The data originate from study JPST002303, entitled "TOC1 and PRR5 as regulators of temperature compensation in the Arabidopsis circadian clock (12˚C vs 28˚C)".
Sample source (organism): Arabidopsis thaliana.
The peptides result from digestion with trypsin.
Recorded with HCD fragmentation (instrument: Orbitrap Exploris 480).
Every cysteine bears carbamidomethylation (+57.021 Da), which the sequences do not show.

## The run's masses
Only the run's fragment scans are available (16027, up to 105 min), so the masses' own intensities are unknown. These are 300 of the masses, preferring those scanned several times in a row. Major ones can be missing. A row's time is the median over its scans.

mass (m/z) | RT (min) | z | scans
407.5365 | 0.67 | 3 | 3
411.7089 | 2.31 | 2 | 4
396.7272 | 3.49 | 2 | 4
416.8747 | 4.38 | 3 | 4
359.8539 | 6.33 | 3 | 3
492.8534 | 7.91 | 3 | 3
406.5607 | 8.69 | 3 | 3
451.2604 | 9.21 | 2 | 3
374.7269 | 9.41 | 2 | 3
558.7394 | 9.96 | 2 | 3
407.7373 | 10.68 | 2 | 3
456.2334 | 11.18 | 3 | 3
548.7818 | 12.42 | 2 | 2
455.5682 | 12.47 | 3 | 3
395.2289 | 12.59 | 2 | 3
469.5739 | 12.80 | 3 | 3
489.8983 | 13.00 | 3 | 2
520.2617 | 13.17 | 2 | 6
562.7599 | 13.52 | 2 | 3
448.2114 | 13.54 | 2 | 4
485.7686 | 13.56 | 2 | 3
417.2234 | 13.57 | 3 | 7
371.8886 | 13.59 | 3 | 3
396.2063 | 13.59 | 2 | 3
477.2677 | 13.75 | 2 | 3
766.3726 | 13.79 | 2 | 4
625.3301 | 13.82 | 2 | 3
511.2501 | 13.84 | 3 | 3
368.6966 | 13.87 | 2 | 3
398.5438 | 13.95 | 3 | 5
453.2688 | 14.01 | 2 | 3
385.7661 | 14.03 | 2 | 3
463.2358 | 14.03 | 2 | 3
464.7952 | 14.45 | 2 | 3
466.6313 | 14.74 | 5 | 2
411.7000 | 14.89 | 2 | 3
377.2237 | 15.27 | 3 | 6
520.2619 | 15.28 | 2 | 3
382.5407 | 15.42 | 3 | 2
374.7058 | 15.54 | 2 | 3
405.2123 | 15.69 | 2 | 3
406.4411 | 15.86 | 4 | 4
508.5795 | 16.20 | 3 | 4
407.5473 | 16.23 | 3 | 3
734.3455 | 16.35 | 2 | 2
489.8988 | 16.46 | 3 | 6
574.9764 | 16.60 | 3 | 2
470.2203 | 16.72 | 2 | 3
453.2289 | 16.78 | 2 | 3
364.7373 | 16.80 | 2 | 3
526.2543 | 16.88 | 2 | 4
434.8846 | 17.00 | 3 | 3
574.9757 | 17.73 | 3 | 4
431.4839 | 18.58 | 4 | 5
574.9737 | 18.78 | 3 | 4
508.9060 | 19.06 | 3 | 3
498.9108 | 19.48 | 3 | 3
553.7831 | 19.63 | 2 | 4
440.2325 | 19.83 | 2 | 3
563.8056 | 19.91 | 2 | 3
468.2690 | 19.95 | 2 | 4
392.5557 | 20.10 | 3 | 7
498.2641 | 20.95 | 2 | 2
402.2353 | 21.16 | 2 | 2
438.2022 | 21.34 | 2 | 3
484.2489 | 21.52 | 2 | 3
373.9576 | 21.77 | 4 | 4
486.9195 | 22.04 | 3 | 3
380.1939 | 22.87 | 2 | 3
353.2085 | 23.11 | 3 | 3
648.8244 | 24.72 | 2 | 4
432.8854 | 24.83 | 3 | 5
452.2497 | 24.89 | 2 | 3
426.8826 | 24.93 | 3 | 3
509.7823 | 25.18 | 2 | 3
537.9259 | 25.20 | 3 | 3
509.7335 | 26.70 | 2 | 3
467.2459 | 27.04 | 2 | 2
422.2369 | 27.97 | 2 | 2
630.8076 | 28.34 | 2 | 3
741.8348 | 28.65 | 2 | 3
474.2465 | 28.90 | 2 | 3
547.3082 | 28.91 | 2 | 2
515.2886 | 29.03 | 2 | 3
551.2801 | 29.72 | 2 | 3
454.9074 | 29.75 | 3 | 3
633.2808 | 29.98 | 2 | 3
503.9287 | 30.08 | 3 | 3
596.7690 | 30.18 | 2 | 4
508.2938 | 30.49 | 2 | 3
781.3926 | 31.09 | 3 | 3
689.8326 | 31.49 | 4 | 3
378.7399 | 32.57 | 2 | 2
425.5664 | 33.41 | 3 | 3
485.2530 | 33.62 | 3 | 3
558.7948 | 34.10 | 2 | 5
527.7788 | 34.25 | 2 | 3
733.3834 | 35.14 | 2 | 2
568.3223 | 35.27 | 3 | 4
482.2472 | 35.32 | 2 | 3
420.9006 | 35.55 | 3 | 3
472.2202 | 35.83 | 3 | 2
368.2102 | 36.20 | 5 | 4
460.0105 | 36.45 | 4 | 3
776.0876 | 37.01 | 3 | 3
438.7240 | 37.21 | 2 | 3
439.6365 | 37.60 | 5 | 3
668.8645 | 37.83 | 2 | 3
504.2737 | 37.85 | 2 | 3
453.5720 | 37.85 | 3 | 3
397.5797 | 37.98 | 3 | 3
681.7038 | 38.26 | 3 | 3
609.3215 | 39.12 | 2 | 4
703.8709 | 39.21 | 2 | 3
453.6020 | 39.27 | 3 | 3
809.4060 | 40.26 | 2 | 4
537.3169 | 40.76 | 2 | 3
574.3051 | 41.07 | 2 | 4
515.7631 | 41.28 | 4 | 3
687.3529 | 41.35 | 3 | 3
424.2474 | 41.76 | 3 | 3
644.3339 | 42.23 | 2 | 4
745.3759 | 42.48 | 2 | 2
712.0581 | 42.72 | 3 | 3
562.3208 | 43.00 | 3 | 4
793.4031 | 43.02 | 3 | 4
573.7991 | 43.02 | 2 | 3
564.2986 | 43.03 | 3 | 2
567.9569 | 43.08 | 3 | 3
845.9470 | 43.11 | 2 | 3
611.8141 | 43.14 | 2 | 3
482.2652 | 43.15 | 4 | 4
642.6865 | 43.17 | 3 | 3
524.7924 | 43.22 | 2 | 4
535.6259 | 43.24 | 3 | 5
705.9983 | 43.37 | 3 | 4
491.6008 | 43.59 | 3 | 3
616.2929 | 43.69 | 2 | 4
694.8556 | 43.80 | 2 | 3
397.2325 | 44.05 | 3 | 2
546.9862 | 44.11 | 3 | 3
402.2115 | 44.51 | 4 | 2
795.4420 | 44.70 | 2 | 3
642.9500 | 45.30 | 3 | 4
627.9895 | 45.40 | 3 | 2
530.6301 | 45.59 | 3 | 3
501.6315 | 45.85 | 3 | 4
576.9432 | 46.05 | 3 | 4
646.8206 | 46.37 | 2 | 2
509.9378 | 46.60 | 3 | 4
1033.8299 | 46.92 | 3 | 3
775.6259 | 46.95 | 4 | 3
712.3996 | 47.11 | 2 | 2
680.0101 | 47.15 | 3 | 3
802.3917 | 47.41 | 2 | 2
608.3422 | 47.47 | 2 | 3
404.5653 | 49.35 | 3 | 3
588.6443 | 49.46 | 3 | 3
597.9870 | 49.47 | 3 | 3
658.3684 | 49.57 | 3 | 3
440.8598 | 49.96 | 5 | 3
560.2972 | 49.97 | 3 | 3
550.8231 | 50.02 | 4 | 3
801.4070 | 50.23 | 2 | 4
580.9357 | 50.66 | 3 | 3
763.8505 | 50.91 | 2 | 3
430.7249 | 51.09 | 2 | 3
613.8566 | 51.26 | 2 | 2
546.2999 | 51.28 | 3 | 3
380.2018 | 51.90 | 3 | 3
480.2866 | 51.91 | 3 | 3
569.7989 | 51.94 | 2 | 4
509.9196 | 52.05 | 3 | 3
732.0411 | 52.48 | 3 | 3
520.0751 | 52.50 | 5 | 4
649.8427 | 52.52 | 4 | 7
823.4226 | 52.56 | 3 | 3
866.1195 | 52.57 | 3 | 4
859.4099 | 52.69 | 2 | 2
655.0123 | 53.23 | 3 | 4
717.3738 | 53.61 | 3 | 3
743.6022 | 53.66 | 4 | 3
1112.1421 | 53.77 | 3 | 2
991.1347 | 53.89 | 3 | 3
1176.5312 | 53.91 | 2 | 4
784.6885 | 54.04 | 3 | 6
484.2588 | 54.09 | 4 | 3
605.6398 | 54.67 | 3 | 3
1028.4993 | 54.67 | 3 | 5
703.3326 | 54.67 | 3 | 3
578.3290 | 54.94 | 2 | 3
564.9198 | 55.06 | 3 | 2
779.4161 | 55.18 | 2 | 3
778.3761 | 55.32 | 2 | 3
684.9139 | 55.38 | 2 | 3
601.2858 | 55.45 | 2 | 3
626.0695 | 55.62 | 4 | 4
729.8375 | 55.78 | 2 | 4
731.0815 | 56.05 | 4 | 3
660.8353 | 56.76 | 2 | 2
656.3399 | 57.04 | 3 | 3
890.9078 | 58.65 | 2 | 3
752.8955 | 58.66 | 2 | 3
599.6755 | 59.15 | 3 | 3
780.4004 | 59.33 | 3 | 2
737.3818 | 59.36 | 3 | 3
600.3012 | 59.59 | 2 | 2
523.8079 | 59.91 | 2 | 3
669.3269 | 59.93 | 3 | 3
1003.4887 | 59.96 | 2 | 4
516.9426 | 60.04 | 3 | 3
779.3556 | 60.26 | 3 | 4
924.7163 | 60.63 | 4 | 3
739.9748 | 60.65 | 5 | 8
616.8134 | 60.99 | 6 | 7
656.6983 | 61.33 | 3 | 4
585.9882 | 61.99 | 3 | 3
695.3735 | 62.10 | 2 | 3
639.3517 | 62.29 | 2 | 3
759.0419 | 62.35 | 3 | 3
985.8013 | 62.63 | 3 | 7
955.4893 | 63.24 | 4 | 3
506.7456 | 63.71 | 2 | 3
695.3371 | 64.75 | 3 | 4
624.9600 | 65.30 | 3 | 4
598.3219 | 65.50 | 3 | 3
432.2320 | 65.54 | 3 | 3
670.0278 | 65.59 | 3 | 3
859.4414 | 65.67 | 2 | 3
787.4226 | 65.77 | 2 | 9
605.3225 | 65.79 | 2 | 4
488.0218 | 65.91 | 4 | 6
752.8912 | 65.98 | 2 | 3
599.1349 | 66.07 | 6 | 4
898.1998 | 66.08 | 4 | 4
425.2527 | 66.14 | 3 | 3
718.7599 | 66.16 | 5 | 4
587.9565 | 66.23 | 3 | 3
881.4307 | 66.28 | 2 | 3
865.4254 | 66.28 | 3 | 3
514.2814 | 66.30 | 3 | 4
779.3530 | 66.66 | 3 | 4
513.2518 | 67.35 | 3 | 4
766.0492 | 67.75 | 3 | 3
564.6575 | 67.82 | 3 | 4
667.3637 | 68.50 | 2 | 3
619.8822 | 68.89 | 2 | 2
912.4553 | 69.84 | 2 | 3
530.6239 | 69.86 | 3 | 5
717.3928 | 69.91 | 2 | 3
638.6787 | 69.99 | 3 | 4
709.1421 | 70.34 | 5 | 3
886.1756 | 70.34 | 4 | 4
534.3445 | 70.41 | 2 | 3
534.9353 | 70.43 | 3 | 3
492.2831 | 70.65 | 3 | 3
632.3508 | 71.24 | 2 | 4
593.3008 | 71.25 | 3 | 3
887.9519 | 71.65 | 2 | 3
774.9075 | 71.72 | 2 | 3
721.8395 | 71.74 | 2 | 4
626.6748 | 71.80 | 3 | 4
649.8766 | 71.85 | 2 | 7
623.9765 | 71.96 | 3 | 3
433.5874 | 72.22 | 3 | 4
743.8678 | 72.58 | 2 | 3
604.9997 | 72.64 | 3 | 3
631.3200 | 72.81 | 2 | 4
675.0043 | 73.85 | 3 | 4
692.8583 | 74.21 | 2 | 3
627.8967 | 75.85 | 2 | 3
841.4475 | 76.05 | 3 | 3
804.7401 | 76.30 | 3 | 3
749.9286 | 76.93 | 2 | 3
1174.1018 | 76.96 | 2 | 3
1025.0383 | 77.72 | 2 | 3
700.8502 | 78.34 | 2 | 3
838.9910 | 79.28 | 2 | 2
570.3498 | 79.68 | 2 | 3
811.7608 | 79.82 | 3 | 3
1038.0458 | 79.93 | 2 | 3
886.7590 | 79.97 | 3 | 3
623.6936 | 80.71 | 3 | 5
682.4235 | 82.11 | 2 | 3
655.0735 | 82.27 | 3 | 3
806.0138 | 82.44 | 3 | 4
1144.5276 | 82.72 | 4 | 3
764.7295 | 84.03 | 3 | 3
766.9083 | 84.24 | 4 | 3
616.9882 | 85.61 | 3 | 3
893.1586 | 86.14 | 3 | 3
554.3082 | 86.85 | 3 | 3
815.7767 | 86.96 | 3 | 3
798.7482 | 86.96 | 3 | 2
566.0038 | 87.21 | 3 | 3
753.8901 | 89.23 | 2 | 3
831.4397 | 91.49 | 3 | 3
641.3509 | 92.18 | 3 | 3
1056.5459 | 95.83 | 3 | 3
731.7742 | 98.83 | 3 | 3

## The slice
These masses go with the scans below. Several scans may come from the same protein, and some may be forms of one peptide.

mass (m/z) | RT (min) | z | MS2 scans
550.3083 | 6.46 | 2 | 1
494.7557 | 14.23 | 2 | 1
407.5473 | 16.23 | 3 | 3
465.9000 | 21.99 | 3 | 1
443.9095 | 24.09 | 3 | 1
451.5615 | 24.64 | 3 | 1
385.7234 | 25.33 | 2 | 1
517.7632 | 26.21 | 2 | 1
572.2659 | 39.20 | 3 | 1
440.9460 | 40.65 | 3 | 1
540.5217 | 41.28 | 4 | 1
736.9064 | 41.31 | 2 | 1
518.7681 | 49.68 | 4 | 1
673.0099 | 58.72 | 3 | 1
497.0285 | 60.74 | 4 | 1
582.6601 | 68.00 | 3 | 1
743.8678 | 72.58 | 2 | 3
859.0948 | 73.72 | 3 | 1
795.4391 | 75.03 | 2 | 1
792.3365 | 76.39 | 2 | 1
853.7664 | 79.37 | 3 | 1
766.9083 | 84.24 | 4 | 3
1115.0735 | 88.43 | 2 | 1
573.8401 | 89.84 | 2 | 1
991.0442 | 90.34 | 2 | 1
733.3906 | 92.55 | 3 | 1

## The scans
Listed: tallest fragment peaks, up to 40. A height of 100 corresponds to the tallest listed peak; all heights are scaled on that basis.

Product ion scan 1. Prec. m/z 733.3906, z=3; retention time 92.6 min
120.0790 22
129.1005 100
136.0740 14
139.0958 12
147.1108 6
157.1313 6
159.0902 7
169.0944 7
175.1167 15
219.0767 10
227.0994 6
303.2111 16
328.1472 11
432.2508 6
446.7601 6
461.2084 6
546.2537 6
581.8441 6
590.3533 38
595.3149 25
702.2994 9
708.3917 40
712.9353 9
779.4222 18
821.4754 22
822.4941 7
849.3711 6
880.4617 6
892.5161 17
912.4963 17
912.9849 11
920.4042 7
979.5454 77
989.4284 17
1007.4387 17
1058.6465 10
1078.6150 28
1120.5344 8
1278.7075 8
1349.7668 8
Candidate peptides:
#1 DMKPETFASLVSAILYEKR: 0.99
Protein: Proteasome subunit beta type-3-A (PBC1, Q9XI05) (or a close relative)
Marked peaks: immonium F at 120.08, immonium Y at 136.07, y1 at 175.12, a2 at 219.08, internal PE at 227.10, y2 at 303.21, internal PET at 328.15, y3 at 432.25, y7(2+) at 446.76, y4 at 595.31, b6 at 702.30, y5 at 708.39, y6 at 821.48, b7 at 849.37, y7 at 892.52, y16(2+) at 912.50, b8 at 920.40, y8 at 979.55, b9-H2O at 989.43, b9 at 1007.44, y9 at 1078.62, b10 at 1120.53, y11 at 1278.71, y12 at 1349.77

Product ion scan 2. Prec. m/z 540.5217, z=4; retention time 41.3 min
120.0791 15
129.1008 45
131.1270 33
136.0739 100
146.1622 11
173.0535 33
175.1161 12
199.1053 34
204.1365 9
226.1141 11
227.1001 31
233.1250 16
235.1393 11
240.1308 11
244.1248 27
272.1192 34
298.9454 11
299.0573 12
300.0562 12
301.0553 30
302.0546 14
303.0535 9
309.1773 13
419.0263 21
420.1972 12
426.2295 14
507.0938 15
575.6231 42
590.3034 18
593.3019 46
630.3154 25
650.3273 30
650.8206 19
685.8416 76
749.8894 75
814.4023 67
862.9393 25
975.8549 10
Candidate peptides:
#1 DGVYPEKANPGREGVGLNMR: 0.99
Protein: Photosystem I reaction center subunit II-1, chloroplastic (psaD1, Q9S7H1) (or a close relative)
Marked peaks: immonium Y at 136.07, b2 at 173.05, y1 at 175.12, internal PE-CO at 199.11, internal PE at 227.10, a3 at 244.12, b3 at 272.12, y3 at 420.20, internal PEKA at 426.23, y16(3+) at 575.62, y5 at 590.30, y11(2+) at 593.30, y12(2+) at 650.33, y13(2+) at 685.84, y14(2+) at 749.89, y15(2+) at 814.40, y16(2+) at 862.94

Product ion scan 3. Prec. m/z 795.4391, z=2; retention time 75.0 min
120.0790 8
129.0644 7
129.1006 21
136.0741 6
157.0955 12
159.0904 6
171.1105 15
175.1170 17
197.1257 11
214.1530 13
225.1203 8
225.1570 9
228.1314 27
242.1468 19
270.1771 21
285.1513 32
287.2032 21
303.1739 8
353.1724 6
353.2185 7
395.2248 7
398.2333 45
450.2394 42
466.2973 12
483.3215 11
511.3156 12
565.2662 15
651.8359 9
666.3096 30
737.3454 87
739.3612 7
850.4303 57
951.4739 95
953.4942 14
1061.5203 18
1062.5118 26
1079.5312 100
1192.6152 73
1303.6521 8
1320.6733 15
Candidate peptides:
#1 LGVQLQTIATDFQR: 0.99
Protein: Proteasome subunit beta type-3-A (PBC1, Q9XI05) (or a close relative)
Marked peaks: immonium F at 120.08, internal GV-CO at 129.10, internal GV at 157.10, b2 at 171.11, y1 at 175.12, internal QL-CO at 214.15, internal VQ at 228.13, internal QL at 242.15, b3 at 270.18, internal GVQ at 285.15, y2 at 303.17, b4 at 398.23, y3 at 450.24, a5 at 483.32, b5 at 511.32, y4 at 565.27, y11-H2O(2+) at 651.84, y5 at 666.31, y6 at 737.35, y7 at 850.43, y8 at 951.47, y9-H2O at 1061.52, y9-NH3 at 1062.51, y9 at 1079.53, y10 at 1192.62, y11-NH3 at 1303.65, y11 at 1320.67

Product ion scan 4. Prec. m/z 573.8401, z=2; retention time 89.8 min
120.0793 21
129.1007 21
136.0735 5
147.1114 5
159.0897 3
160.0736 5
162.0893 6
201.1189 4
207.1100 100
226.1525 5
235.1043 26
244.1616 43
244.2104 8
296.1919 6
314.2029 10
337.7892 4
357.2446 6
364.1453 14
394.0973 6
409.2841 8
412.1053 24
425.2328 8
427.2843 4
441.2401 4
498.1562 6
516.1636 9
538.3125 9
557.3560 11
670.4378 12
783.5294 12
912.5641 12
Candidate peptides:
#1 SFELLSLLPK: 0.99
Protein: 5-methyltetrahydropteroyltriglutamate--homocysteine methyltransferase 1 (MS1, O50008)
Marked peaks: immonium F at 120.08, y1-H2O at 129.10, y1 at 147.11, internal LS at 201.12, a2 at 207.11, y2-H2O at 226.15, b2 at 235.10, y2 at 244.16, internal LLS-H2O at 296.19, internal LLS at 314.20, y3 at 357.24, b3 at 364.15, internal LLSL at 427.28, y5 at 557.36, y6 at 670.44, y7 at 783.53, y8 at 912.56

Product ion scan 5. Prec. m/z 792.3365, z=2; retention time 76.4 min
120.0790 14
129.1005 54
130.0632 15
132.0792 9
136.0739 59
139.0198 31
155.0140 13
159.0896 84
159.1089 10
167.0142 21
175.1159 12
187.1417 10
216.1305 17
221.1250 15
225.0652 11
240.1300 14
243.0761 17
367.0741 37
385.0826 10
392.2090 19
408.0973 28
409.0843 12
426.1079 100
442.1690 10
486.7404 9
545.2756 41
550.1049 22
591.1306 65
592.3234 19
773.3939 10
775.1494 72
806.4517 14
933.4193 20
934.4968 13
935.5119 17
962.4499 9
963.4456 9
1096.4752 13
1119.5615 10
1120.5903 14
Candidate peptides:
#1 EGDWYCLDPLCR: 0.90
Protein: RNA-binding protein-like protein (At4g28990, F4JM55)
Marked peaks: immonium Y at 136.07, immonium W at 159.09, y1 at 175.12, y4 at 545.28, y6 at 773.39, y7 at 933.42, y8 at 1096.48

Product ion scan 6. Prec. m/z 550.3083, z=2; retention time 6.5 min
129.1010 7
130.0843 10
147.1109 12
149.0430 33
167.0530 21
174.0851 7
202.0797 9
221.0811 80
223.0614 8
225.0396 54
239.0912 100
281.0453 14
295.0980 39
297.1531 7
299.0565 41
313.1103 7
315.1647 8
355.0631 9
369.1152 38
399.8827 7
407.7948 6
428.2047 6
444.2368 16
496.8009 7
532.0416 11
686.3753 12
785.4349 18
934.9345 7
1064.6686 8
Candidate peptides:
#1 NSLVNKPAEK: 0.90
Protein: Protein MODIFIER OF SNC1 1 (MOS1, Q9SB63)
Marked peaks: y1-H2O at 129.10, y1-NH3 at 130.08, y1 at 147.11, a2 at 174.09, b2 at 202.08, b3-H2O at 297.15, b3 at 315.16, y4 at 444.24, y6 at 686.38, y7 at 785.43

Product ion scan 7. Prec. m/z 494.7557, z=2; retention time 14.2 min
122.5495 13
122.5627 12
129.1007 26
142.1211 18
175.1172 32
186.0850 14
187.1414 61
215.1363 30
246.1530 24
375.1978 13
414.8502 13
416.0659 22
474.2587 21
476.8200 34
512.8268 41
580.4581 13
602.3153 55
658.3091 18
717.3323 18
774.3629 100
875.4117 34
Candidate peptides:
#1 LTGDGAVEAR: 0.99
Protein: Calmodulin-binding protein 60 G (CBP60G, F4K2R6)
Marked peaks: y1 at 175.12, a2 at 187.14, b2 at 215.14, y2 at 246.15, y3 at 375.20, y4 at 474.26, y6 at 602.32, y8 at 774.36, y9 at 875.41

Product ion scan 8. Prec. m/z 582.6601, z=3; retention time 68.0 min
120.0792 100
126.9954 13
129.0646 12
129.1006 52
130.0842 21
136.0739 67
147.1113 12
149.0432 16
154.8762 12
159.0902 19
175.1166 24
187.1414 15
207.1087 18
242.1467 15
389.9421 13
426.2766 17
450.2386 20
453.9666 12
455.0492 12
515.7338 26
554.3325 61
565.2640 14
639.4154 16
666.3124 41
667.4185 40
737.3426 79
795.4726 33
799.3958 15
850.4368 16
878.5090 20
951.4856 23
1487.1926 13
Against scan 3, the neutral mass is about 156.09 Da heavier. The peaks in common include scan 3's y1, y3, y4, y5, y6, y7 and y8. Shifted by that mass: scan 3's b3 to 426.28 (b4 here), b4 to 554.33 (b5 here), b5 to 667.42 (b6 here).
Candidate peptides:
#1 RLGVQLQTIATDFQR: 0.99
Protein: Proteasome subunit beta type-3-A (PBC1, Q9XI05) (or a close relative)
Marked peaks: immonium F at 120.08, y1 at 175.12, internal QL at 242.15, b4 at 426.28, y3 at 450.24, b5 at 554.33, y4 at 565.26, y5 at 666.31, b6 at 667.42, y6 at 737.34, b7 at 795.47, y7 at 850.44, b8-H2O at 878.51, y8 at 951.49

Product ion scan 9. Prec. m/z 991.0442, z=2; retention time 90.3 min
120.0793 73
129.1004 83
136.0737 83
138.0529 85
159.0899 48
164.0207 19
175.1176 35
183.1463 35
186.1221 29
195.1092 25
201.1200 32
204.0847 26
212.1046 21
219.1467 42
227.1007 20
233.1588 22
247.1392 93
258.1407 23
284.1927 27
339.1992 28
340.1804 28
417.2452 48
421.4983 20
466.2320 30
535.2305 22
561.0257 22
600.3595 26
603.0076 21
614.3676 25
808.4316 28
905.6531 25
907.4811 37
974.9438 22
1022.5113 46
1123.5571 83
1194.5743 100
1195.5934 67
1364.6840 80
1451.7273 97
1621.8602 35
Candidate peptides:
#1 VFIGLSGLATDVQTLYQR: 0.90
Protein: Proteasome subunit beta type-3-A (PBC1, Q9XI05)
Marked peaks: immonium F at 120.08, immonium Y at 136.07, y1 at 175.12, a2 at 219.15, b2 at 247.14, internal GLS at 258.14, internal IGL at 284.19, b4 at 417.25, y3 at 466.23, y6 at 808.43, y7 at 907.48, y8 at 1022.51, y9 at 1123.56, y10 at 1194.57, y12 at 1364.68, y13 at 1451.73, y15 at 1621.86

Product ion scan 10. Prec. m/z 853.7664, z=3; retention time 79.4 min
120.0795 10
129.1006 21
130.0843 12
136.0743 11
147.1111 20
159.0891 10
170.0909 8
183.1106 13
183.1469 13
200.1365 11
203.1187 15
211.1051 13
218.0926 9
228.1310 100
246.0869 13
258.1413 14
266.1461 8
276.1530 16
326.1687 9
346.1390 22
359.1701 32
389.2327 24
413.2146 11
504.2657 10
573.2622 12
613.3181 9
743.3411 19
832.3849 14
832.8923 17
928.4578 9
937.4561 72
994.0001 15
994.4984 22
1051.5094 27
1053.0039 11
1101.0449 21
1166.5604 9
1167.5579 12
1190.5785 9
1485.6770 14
Candidate peptides:
#1 INMVDLPLGATEDRVCGTIDIEK: 0.90
Protein: Magnesium-chelatase subunit ChlI-1, chloroplastic (CHLI1, P16127) (or a close relative)
Marked peaks: y1-H2O at 129.10, y1-NH3 at 130.08, y1 at 147.11, a2 at 200.14, b2-NH3 at 211.11, internal NM-CO at 218.09, b2 at 228.13, internal NM at 246.09, y2-H2O at 258.14, y2 at 276.15, internal DLP at 326.17, internal MVD at 346.14, b3 at 359.17, y3 at 389.23, y4 at 504.27, b5 at 573.26, y15(2+) at 832.38, y15(2+) 13C at 832.89, y17-H2O(2+) at 928.46, y17(2+) at 937.46, y18(2+) at 994.00, y18(2+) 13C at 994.50, y19(2+) at 1051.51, y20(2+) at 1101.04, y21(2+) at 1166.56

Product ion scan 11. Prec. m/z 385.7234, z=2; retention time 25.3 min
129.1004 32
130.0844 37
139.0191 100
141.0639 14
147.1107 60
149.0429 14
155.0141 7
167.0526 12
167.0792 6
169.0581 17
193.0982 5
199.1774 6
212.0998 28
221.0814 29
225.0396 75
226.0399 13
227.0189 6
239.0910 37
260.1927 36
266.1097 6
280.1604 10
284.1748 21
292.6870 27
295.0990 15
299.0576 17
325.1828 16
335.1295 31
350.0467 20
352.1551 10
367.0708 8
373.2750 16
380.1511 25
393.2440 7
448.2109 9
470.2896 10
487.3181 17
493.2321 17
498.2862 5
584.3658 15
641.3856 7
Candidate peptides:
#1 EGPNLLK: 0.98
Protein: Photosystem I reaction center subunit II-1, chloroplastic (psaD1, Q9S7H1) (or a close relative)
Marked peaks: y1-H2O at 129.10, y1-NH3 at 130.08, y1 at 147.11, b2-H2O at 169.06, y2 at 260.19, b3-H2O at 266.11, y5-NH3(2+) at 284.17, y5(2+) at 292.69, internal PNL at 325.18, y3 at 373.28, b4-H2O at 380.15, y4-NH3 at 470.29, y4 at 487.32, b5-H2O at 493.23, y5 at 584.37, y6 at 641.39

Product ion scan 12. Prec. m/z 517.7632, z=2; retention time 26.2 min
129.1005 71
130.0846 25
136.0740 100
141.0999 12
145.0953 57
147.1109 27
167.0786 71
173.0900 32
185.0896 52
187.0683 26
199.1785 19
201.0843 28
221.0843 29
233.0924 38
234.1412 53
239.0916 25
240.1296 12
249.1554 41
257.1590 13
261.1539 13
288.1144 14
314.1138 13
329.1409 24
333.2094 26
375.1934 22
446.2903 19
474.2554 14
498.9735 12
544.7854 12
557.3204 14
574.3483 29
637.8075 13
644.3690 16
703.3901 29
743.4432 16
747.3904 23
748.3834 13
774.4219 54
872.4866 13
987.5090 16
Candidate peptides:
#1 EMAEQIVSK: 0.99
Protein: Protein MODIFIER OF SNC1 1 (MOS1, Q9SB63)
Marked peaks: y1-H2O at 129.10, y1-NH3 at 130.08, y1 at 147.11, a2 at 233.09, y2 at 234.14, b3-H2O at 314.11, internal AEQ at 329.14, y3 at 333.21, y4 at 446.29, y5-NH3 at 557.32, y5 at 574.35, y6 at 703.39, y7 at 774.42

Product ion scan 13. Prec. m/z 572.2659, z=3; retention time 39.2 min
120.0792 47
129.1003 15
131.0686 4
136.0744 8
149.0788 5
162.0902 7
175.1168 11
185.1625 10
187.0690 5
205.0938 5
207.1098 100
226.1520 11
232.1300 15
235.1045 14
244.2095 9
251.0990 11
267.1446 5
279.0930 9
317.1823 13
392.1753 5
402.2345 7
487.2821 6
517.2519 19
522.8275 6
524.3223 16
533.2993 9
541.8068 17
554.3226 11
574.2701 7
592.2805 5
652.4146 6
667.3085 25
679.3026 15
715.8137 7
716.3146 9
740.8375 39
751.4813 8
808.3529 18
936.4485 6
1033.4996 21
Candidate peptides:
#1 SFFGENPKESGCLSR: 0.99
Protein: Aldehyde dehydrogenase family 3 member F1 (ALDH3F1, Q70E96)
Marked peaks: immonium F at 120.08, y1 at 175.12, internal GE at 187.07, internal FG at 205.09, a2 at 207.11, internal PK at 226.15, b2 at 235.10, y9(2+) at 517.25, y10(2+) at 574.27, y5 at 592.28, y12(2+) at 667.31, y13(2+) at 740.84, y7 at 808.35, y8 at 936.45, y9 at 1033.50

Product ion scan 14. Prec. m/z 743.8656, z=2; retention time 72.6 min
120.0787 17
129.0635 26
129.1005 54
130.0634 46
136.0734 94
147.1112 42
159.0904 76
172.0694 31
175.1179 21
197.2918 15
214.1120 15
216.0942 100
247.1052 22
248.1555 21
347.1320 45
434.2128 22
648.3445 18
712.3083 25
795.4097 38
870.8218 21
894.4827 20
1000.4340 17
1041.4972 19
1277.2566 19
Candidate peptides:
#1 TNMVM[Oxidation]VFGEITTK: 0.99
Protein: S-adenosylmethionine synthase 4 (METK4, Q9LUT2) (or a close relative)
Marked peaks: immonium F at 120.08, y1-H2O at 129.10, y1 at 147.11, b2 at 216.09, y2 at 248.16, b3 at 347.13, y6 at 648.34, y7 at 795.41, y8 at 894.48

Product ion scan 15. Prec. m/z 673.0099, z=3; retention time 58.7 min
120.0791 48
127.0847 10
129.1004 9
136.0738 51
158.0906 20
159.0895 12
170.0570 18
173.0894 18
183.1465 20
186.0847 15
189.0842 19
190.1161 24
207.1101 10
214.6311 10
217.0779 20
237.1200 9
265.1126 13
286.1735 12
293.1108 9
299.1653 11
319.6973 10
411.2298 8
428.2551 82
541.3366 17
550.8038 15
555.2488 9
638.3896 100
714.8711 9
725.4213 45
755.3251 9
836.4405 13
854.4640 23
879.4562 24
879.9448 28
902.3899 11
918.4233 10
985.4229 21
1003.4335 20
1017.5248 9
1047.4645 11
Candidate peptides:
#1 VCSELNVDGLRGDIVTNR: 0.60
Protein: Magnesium-chelatase subunit ChlI-1, chloroplastic (CHLI1, P16127), if the peptide is right
Marked peaks: y1-NH3 at 158.09, y10(2+) at 550.80, y13(2+) at 714.87, y16(2+) at 879.46

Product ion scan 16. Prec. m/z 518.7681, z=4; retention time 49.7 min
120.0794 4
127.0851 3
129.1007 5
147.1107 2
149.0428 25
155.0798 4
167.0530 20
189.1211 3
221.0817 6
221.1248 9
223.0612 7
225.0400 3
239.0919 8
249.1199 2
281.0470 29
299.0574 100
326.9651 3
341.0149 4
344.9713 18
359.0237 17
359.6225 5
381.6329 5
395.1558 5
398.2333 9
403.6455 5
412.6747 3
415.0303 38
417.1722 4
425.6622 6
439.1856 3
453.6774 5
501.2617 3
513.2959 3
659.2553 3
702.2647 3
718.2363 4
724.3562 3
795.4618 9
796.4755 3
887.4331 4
Candidate peptides:
#1 EGVKYGAGIGPGVYDIHSPR: 0.60
Protein: 5-methyltetrahydropteroyltriglutamate--homocysteine methyltransferase 1 (MS1, O50008) (or a close relative), if the peptide is right
Marked peaks: y7 at 887.43

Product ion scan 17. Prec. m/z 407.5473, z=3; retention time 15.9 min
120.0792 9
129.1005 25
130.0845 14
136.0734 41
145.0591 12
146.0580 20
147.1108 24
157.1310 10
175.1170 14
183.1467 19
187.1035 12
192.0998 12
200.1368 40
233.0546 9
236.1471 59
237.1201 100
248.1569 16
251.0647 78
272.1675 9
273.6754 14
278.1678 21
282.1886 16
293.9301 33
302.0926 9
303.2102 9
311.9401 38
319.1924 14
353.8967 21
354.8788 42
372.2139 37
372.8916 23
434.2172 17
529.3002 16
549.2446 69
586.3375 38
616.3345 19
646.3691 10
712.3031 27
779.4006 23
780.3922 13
Candidate peptides: no reliable match

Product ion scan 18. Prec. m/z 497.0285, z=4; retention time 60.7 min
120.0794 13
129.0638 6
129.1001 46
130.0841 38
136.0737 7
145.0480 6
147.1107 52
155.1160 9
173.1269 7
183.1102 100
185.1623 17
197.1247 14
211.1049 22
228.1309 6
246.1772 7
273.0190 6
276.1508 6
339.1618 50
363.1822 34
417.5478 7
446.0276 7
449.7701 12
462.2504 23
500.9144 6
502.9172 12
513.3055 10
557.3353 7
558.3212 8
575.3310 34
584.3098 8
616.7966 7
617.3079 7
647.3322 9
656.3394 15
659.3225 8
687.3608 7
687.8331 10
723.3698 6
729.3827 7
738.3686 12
Candidate peptides:
#1 LRKDPLESIDSGVLVSEK: 0.90
Protein: Magnesium-chelatase subunit ChlI-1, chloroplastic (CHLI1, P16127)
Marked peaks: y1-H2O at 129.10, y1-NH3 at 130.08, y1 at 147.11, y2 at 276.15, y3 at 363.18, y4 at 462.25, b4 at 513.31, y5 at 575.33, b10(2+) at 584.31, b12-H2O(2+) at 647.33, b12(2+) at 656.34

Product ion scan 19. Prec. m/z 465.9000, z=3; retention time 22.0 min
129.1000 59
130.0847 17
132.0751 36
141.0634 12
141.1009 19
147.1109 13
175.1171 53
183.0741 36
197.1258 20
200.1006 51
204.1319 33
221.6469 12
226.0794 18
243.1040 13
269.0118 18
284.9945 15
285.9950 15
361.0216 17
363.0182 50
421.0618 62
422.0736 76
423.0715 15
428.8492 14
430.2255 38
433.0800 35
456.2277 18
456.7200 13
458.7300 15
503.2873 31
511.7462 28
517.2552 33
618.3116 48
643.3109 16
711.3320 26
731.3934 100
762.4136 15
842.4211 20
Candidate peptides:
#1 NQLESIGHSPEGK: 0.99
Protein: Prolamin-like domain-containing protein (AN1_LOCUS24443, A0A654G7U9)
Marked peaks: y1-H2O at 129.10, y1-NH3 at 130.08, y1 at 147.11, y2 at 204.13, b2-NH3 at 226.08, b2 at 243.10, y4 at 430.23, y9(2+) at 456.23, y10-H2O(2+) at 511.75, y5 at 517.26, y7 at 711.33

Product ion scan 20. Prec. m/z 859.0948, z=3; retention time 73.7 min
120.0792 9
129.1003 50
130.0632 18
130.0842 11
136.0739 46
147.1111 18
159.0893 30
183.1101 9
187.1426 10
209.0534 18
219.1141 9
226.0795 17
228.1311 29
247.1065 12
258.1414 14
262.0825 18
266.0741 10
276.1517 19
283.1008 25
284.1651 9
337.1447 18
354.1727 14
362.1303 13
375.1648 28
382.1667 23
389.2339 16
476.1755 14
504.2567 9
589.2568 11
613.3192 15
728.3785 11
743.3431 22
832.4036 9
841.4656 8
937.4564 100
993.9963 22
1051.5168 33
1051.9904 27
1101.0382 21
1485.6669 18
Relative to scan 10, the neutral mass is about 15.99 Da heavier. Recurring here: scan 10's y1, y2, y3, y4, y17(2+), y18(2+), y19(2+) and y20(2+). Moved by the same mass: that scan's b3 to 375.16, b5 to 589.26.
Candidate peptides:
#1 INM[Oxidation]VDLPLGATEDRVCGTIDIEK: 0.90
Protein: Magnesium-chelatase subunit ChlI-1, chloroplastic (CHLI1, P16127) (or a close relative)
Marked peaks: y1-H2O at 129.10, y1-NH3 at 130.08, y1 at 147.11, internal M[Oxidation]V-CO at 219.11, b2 at 228.13, internal M[Oxidation]V at 247.11, y2-H2O at 258.14, internal NM[Oxidation] at 262.08, y2 at 276.15, internal M[Oxidation]VD at 362.13, b3 at 375.16, y3 at 389.23, internal NM[Oxidation]VD at 476.18, y4 at 504.26, b5 at 589.26, y17(2+) at 937.46, y18(2+) at 994.00, y19(2+) at 1051.52, y20(2+) at 1101.04

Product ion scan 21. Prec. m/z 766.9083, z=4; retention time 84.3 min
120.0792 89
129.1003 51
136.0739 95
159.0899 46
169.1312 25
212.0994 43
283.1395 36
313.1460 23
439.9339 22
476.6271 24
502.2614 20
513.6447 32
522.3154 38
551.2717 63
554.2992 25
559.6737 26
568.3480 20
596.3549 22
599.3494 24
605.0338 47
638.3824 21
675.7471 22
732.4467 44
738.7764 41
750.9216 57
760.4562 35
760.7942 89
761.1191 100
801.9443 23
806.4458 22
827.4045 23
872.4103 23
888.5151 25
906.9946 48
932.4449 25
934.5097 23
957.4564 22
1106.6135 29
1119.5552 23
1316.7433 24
Candidate peptides:
#1 EAPVGFTPPQLDPNTPSPIFAGSTGGLLRK: 0.60
Protein: Photosystem I reaction center subunit II-1, chloroplastic (psaD1, Q9S7H1) (or a close relative), if the peptide is right
Marked peaks: immonium F at 120.08, y1-H2O at 129.10, y15(2+) at 750.92, y9 at 888.52, y18(2+) at 906.99, y11 at 1106.61, b11-H2O at 1119.56, y13 at 1316.74

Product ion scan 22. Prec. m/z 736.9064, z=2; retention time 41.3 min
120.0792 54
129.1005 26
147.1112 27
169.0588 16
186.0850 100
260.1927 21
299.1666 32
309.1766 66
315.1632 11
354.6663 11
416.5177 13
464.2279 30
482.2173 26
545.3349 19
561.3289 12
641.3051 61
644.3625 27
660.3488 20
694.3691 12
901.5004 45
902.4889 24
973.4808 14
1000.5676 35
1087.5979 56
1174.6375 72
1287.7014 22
Candidate peptides:
#1 ANLSSVQIDRELK: 0.99
Protein: Magnesium-chelatase subunit ChlI-1, chloroplastic (CHLI1, P16127)
Marked peaks: y1-H2O at 129.10, y1 at 147.11, b2-NH3 at 169.06, b2 at 186.09, y2 at 260.19, b3 at 299.17, internal NLS at 315.16, y4 at 545.33, y11(2+) at 644.36, y7 at 901.50, y8 at 1000.57, y9 at 1087.60, y10 at 1174.64, y11 at 1287.70

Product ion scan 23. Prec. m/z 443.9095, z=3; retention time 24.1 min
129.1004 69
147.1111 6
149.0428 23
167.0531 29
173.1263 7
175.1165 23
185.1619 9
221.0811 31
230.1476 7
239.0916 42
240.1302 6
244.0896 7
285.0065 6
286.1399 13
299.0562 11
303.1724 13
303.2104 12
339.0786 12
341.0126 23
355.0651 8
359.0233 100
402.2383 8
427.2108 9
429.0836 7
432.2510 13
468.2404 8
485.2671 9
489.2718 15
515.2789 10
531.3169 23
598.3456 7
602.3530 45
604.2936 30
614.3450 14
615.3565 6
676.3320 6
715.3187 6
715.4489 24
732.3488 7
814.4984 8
Candidate peptides:
#1 KIDQLQDSVQR: 0.99
Protein: Myosin-5 (XI-1, Q39160)
Marked peaks: y1 at 175.12, y2 at 303.17, y3 at 402.24, b4-NH3 at 468.24, b4 at 485.27, y4 at 489.27, b5 at 598.35, y5 at 604.29, y6-NH3 at 715.32, y6 at 732.35

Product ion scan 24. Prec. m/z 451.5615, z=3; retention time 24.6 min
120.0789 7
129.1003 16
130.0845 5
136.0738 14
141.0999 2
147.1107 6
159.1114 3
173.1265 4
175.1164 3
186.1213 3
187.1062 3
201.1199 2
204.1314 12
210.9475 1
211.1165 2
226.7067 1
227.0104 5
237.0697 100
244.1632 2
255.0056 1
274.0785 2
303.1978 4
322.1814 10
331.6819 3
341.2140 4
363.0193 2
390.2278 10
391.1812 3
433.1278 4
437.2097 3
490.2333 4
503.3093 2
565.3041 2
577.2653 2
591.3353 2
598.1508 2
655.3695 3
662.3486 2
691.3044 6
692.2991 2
Candidate peptides:
#1 ARFDSNPKDFR: 0.99
Protein: Magnesium-chelatase subunit ChlI-1, chloroplastic (CHLI1, P16127)
Marked peaks: immonium F at 120.08, y1 at 175.12, b2-NH3 at 211.12, y2 at 322.18, y5(2+) at 331.68, y3 at 437.21, b4 at 490.23, y4 at 565.30, b5 at 577.27, y5 at 662.35, b6 at 691.30

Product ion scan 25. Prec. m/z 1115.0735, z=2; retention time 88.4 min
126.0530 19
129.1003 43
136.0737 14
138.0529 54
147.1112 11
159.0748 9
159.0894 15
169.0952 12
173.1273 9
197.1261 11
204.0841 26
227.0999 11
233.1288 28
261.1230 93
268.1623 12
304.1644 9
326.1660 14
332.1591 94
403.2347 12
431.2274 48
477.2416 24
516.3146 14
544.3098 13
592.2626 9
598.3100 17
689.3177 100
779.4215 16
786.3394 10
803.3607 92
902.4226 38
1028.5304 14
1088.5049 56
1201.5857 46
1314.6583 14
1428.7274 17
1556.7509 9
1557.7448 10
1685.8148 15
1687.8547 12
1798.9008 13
Candidate peptides:
#1 M[Oxidation]LAVLEQNILWVNPDCGLK: 0.99
Protein: 5-methyltetrahydropteroyltriglutamate--homocysteine methyltransferase 1 (MS1, O50008) (or a close relative)
Marked peaks: y1-H2O at 129.10, y1 at 147.11, immonium W at 159.09, b2-CH4SO at 197.13, a2 at 233.13, b2 at 261.12, b3-CH4SO at 268.16, a3 at 304.16, b3 at 332.16, a4 at 403.23, b4 at 431.23, y4 at 477.24, a5 at 516.31, b5 at 544.31, y5 at 592.26, y6 at 689.32, y7-NH3 at 786.34, y7 at 803.36, y8 at 902.42, b9 at 1028.53, y9 at 1088.50, y10 at 1201.59, y11 at 1314.66, y12 at 1428.73, y13 at 1556.75, y13 13C at 1557.74, y14 at 1685.81, y15 at 1798.90

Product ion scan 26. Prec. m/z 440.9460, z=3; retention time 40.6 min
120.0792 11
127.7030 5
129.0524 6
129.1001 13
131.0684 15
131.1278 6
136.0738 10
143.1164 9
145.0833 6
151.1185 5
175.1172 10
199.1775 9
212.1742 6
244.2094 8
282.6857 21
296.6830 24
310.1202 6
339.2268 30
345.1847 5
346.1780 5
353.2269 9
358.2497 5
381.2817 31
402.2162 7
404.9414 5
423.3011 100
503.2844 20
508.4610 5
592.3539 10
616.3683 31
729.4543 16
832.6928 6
Candidate peptides:
#1 RKGIHIINLTR: 0.90
Protein: Small ribosomal subunit protein uS2c (rps2, P56797)
Marked peaks: y1 at 175.12, b5(2+) at 296.68, b6(2+) at 353.23, y4 at 503.28, b5 at 592.35, y5 at 616.37, y6 at 729.45

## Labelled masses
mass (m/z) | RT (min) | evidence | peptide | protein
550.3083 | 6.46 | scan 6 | NSLVNKPAEK | MOS1
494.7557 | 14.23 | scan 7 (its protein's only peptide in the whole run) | LTGDGAVEAR | CBP60G (rests on one peptide)
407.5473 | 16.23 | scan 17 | unlabelled | -
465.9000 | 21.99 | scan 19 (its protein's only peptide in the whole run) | NQLESIGHSPEGK | Prolamin-like domain-containing protein (A0A654G7U9) (rests on one peptide)
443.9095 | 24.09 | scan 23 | KIDQLQDSVQR | XI-1
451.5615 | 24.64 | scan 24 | ARFDSNPKDFR | CHLI1
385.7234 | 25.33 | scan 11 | EGPNLLK | psaD1 (or a close relative)
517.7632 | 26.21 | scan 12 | EMAEQIVSK | MOS1
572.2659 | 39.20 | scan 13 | SFFGENPKESGCLSR | ALDH3F1
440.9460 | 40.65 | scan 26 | RKGIHIINLTR | rps2
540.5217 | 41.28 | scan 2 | DGVYPEKANPGREGVGLNMR | psaD1 (or a close relative)
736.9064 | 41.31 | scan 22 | ANLSSVQIDRELK | CHLI1
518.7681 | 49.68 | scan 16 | EGVKYGAGIGPGVYDIHSPR (uncertain) | MS1 (or a close relative), if the peptide is right
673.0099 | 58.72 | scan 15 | VCSELNVDGLRGDIVTNR (uncertain) | CHLI1, if the peptide is right
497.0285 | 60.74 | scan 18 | LRKDPLESIDSGVLVSEK | CHLI1
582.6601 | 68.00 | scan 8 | RLGVQLQTIATDFQR | PBC1 (or a close relative)
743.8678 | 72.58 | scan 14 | TNMVM[Oxidation]VFGEITTK | METK4 (or a close relative)
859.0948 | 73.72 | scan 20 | INM[Oxidation]VDLPLGATEDRVCGTIDIEK | CHLI1 (or a close relative)
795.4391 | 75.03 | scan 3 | LGVQLQTIATDFQR | PBC1 (or a close relative)
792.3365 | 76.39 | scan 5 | EGDWYCLDPLCR | RNA-binding protein-like protein (F4JM55)
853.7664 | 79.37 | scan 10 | INMVDLPLGATEDRVCGTIDIEK | CHLI1 (or a close relative)
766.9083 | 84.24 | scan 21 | EAPVGFTPPQLDPNTPSPIFAGSTGGLLRK (uncertain) | psaD1 (or a close relative), if the peptide is right
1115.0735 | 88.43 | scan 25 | M[Oxidation]LAVLEQNILWVNPDCGLK | MS1 (or a close relative)
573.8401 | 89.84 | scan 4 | SFELLSLLPK | MS1
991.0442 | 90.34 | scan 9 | VFIGLSGLATDVQTLYQR | PBC1
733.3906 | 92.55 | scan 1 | DMKPETFASLVSAILYEKR | PBC1 (or a close relative)

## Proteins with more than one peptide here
- Scans 1, 3, 8 and 9: 4 peptides of Proteasome subunit beta type-3-A (PBC1, Q9XI05). These scans cover residues 27-41, 49-66 and 81-99 of its 204 residues. 3 of the peptides could also come from a close relative.
- Scans 2 and 11: 2 peptides of Photosystem I reaction center subunit II-1, chloroplastic (psaD1, Q9S7H1). These scans cover residues 122-128 and 168-187 of its 208 residues. Each could also come from a close relative. Scan 21 may belong here too.
- Scans 4 and 25: 2 peptides of 5-methyltetrahydropteroyltriglutamate--homocysteine methyltransferase 1 (MS1, O50008). These scans cover residues 174-183 and 718-736 of its 765 residues. 1 of the peptides could also come from a close relative. Scan 16 may belong here too.
- Scans 6 and 12: 2 peptides of Protein MODIFIER OF SNC1 1 (MOS1, Q9SB63). These scans cover residues 947-956 and 1021-1029 of its 1412 residues.
- Scans 10, 18, 20, 22 and 24: 4 peptides of Magnesium-chelatase subunit ChlI-1, chloroplastic (CHLI1, P16127). These scans cover residues 178-200, 306-316, 335-347 and 401-418 of its 424 residues. 1 of the peptides could also come from a close relative. Scan 15 may belong here too.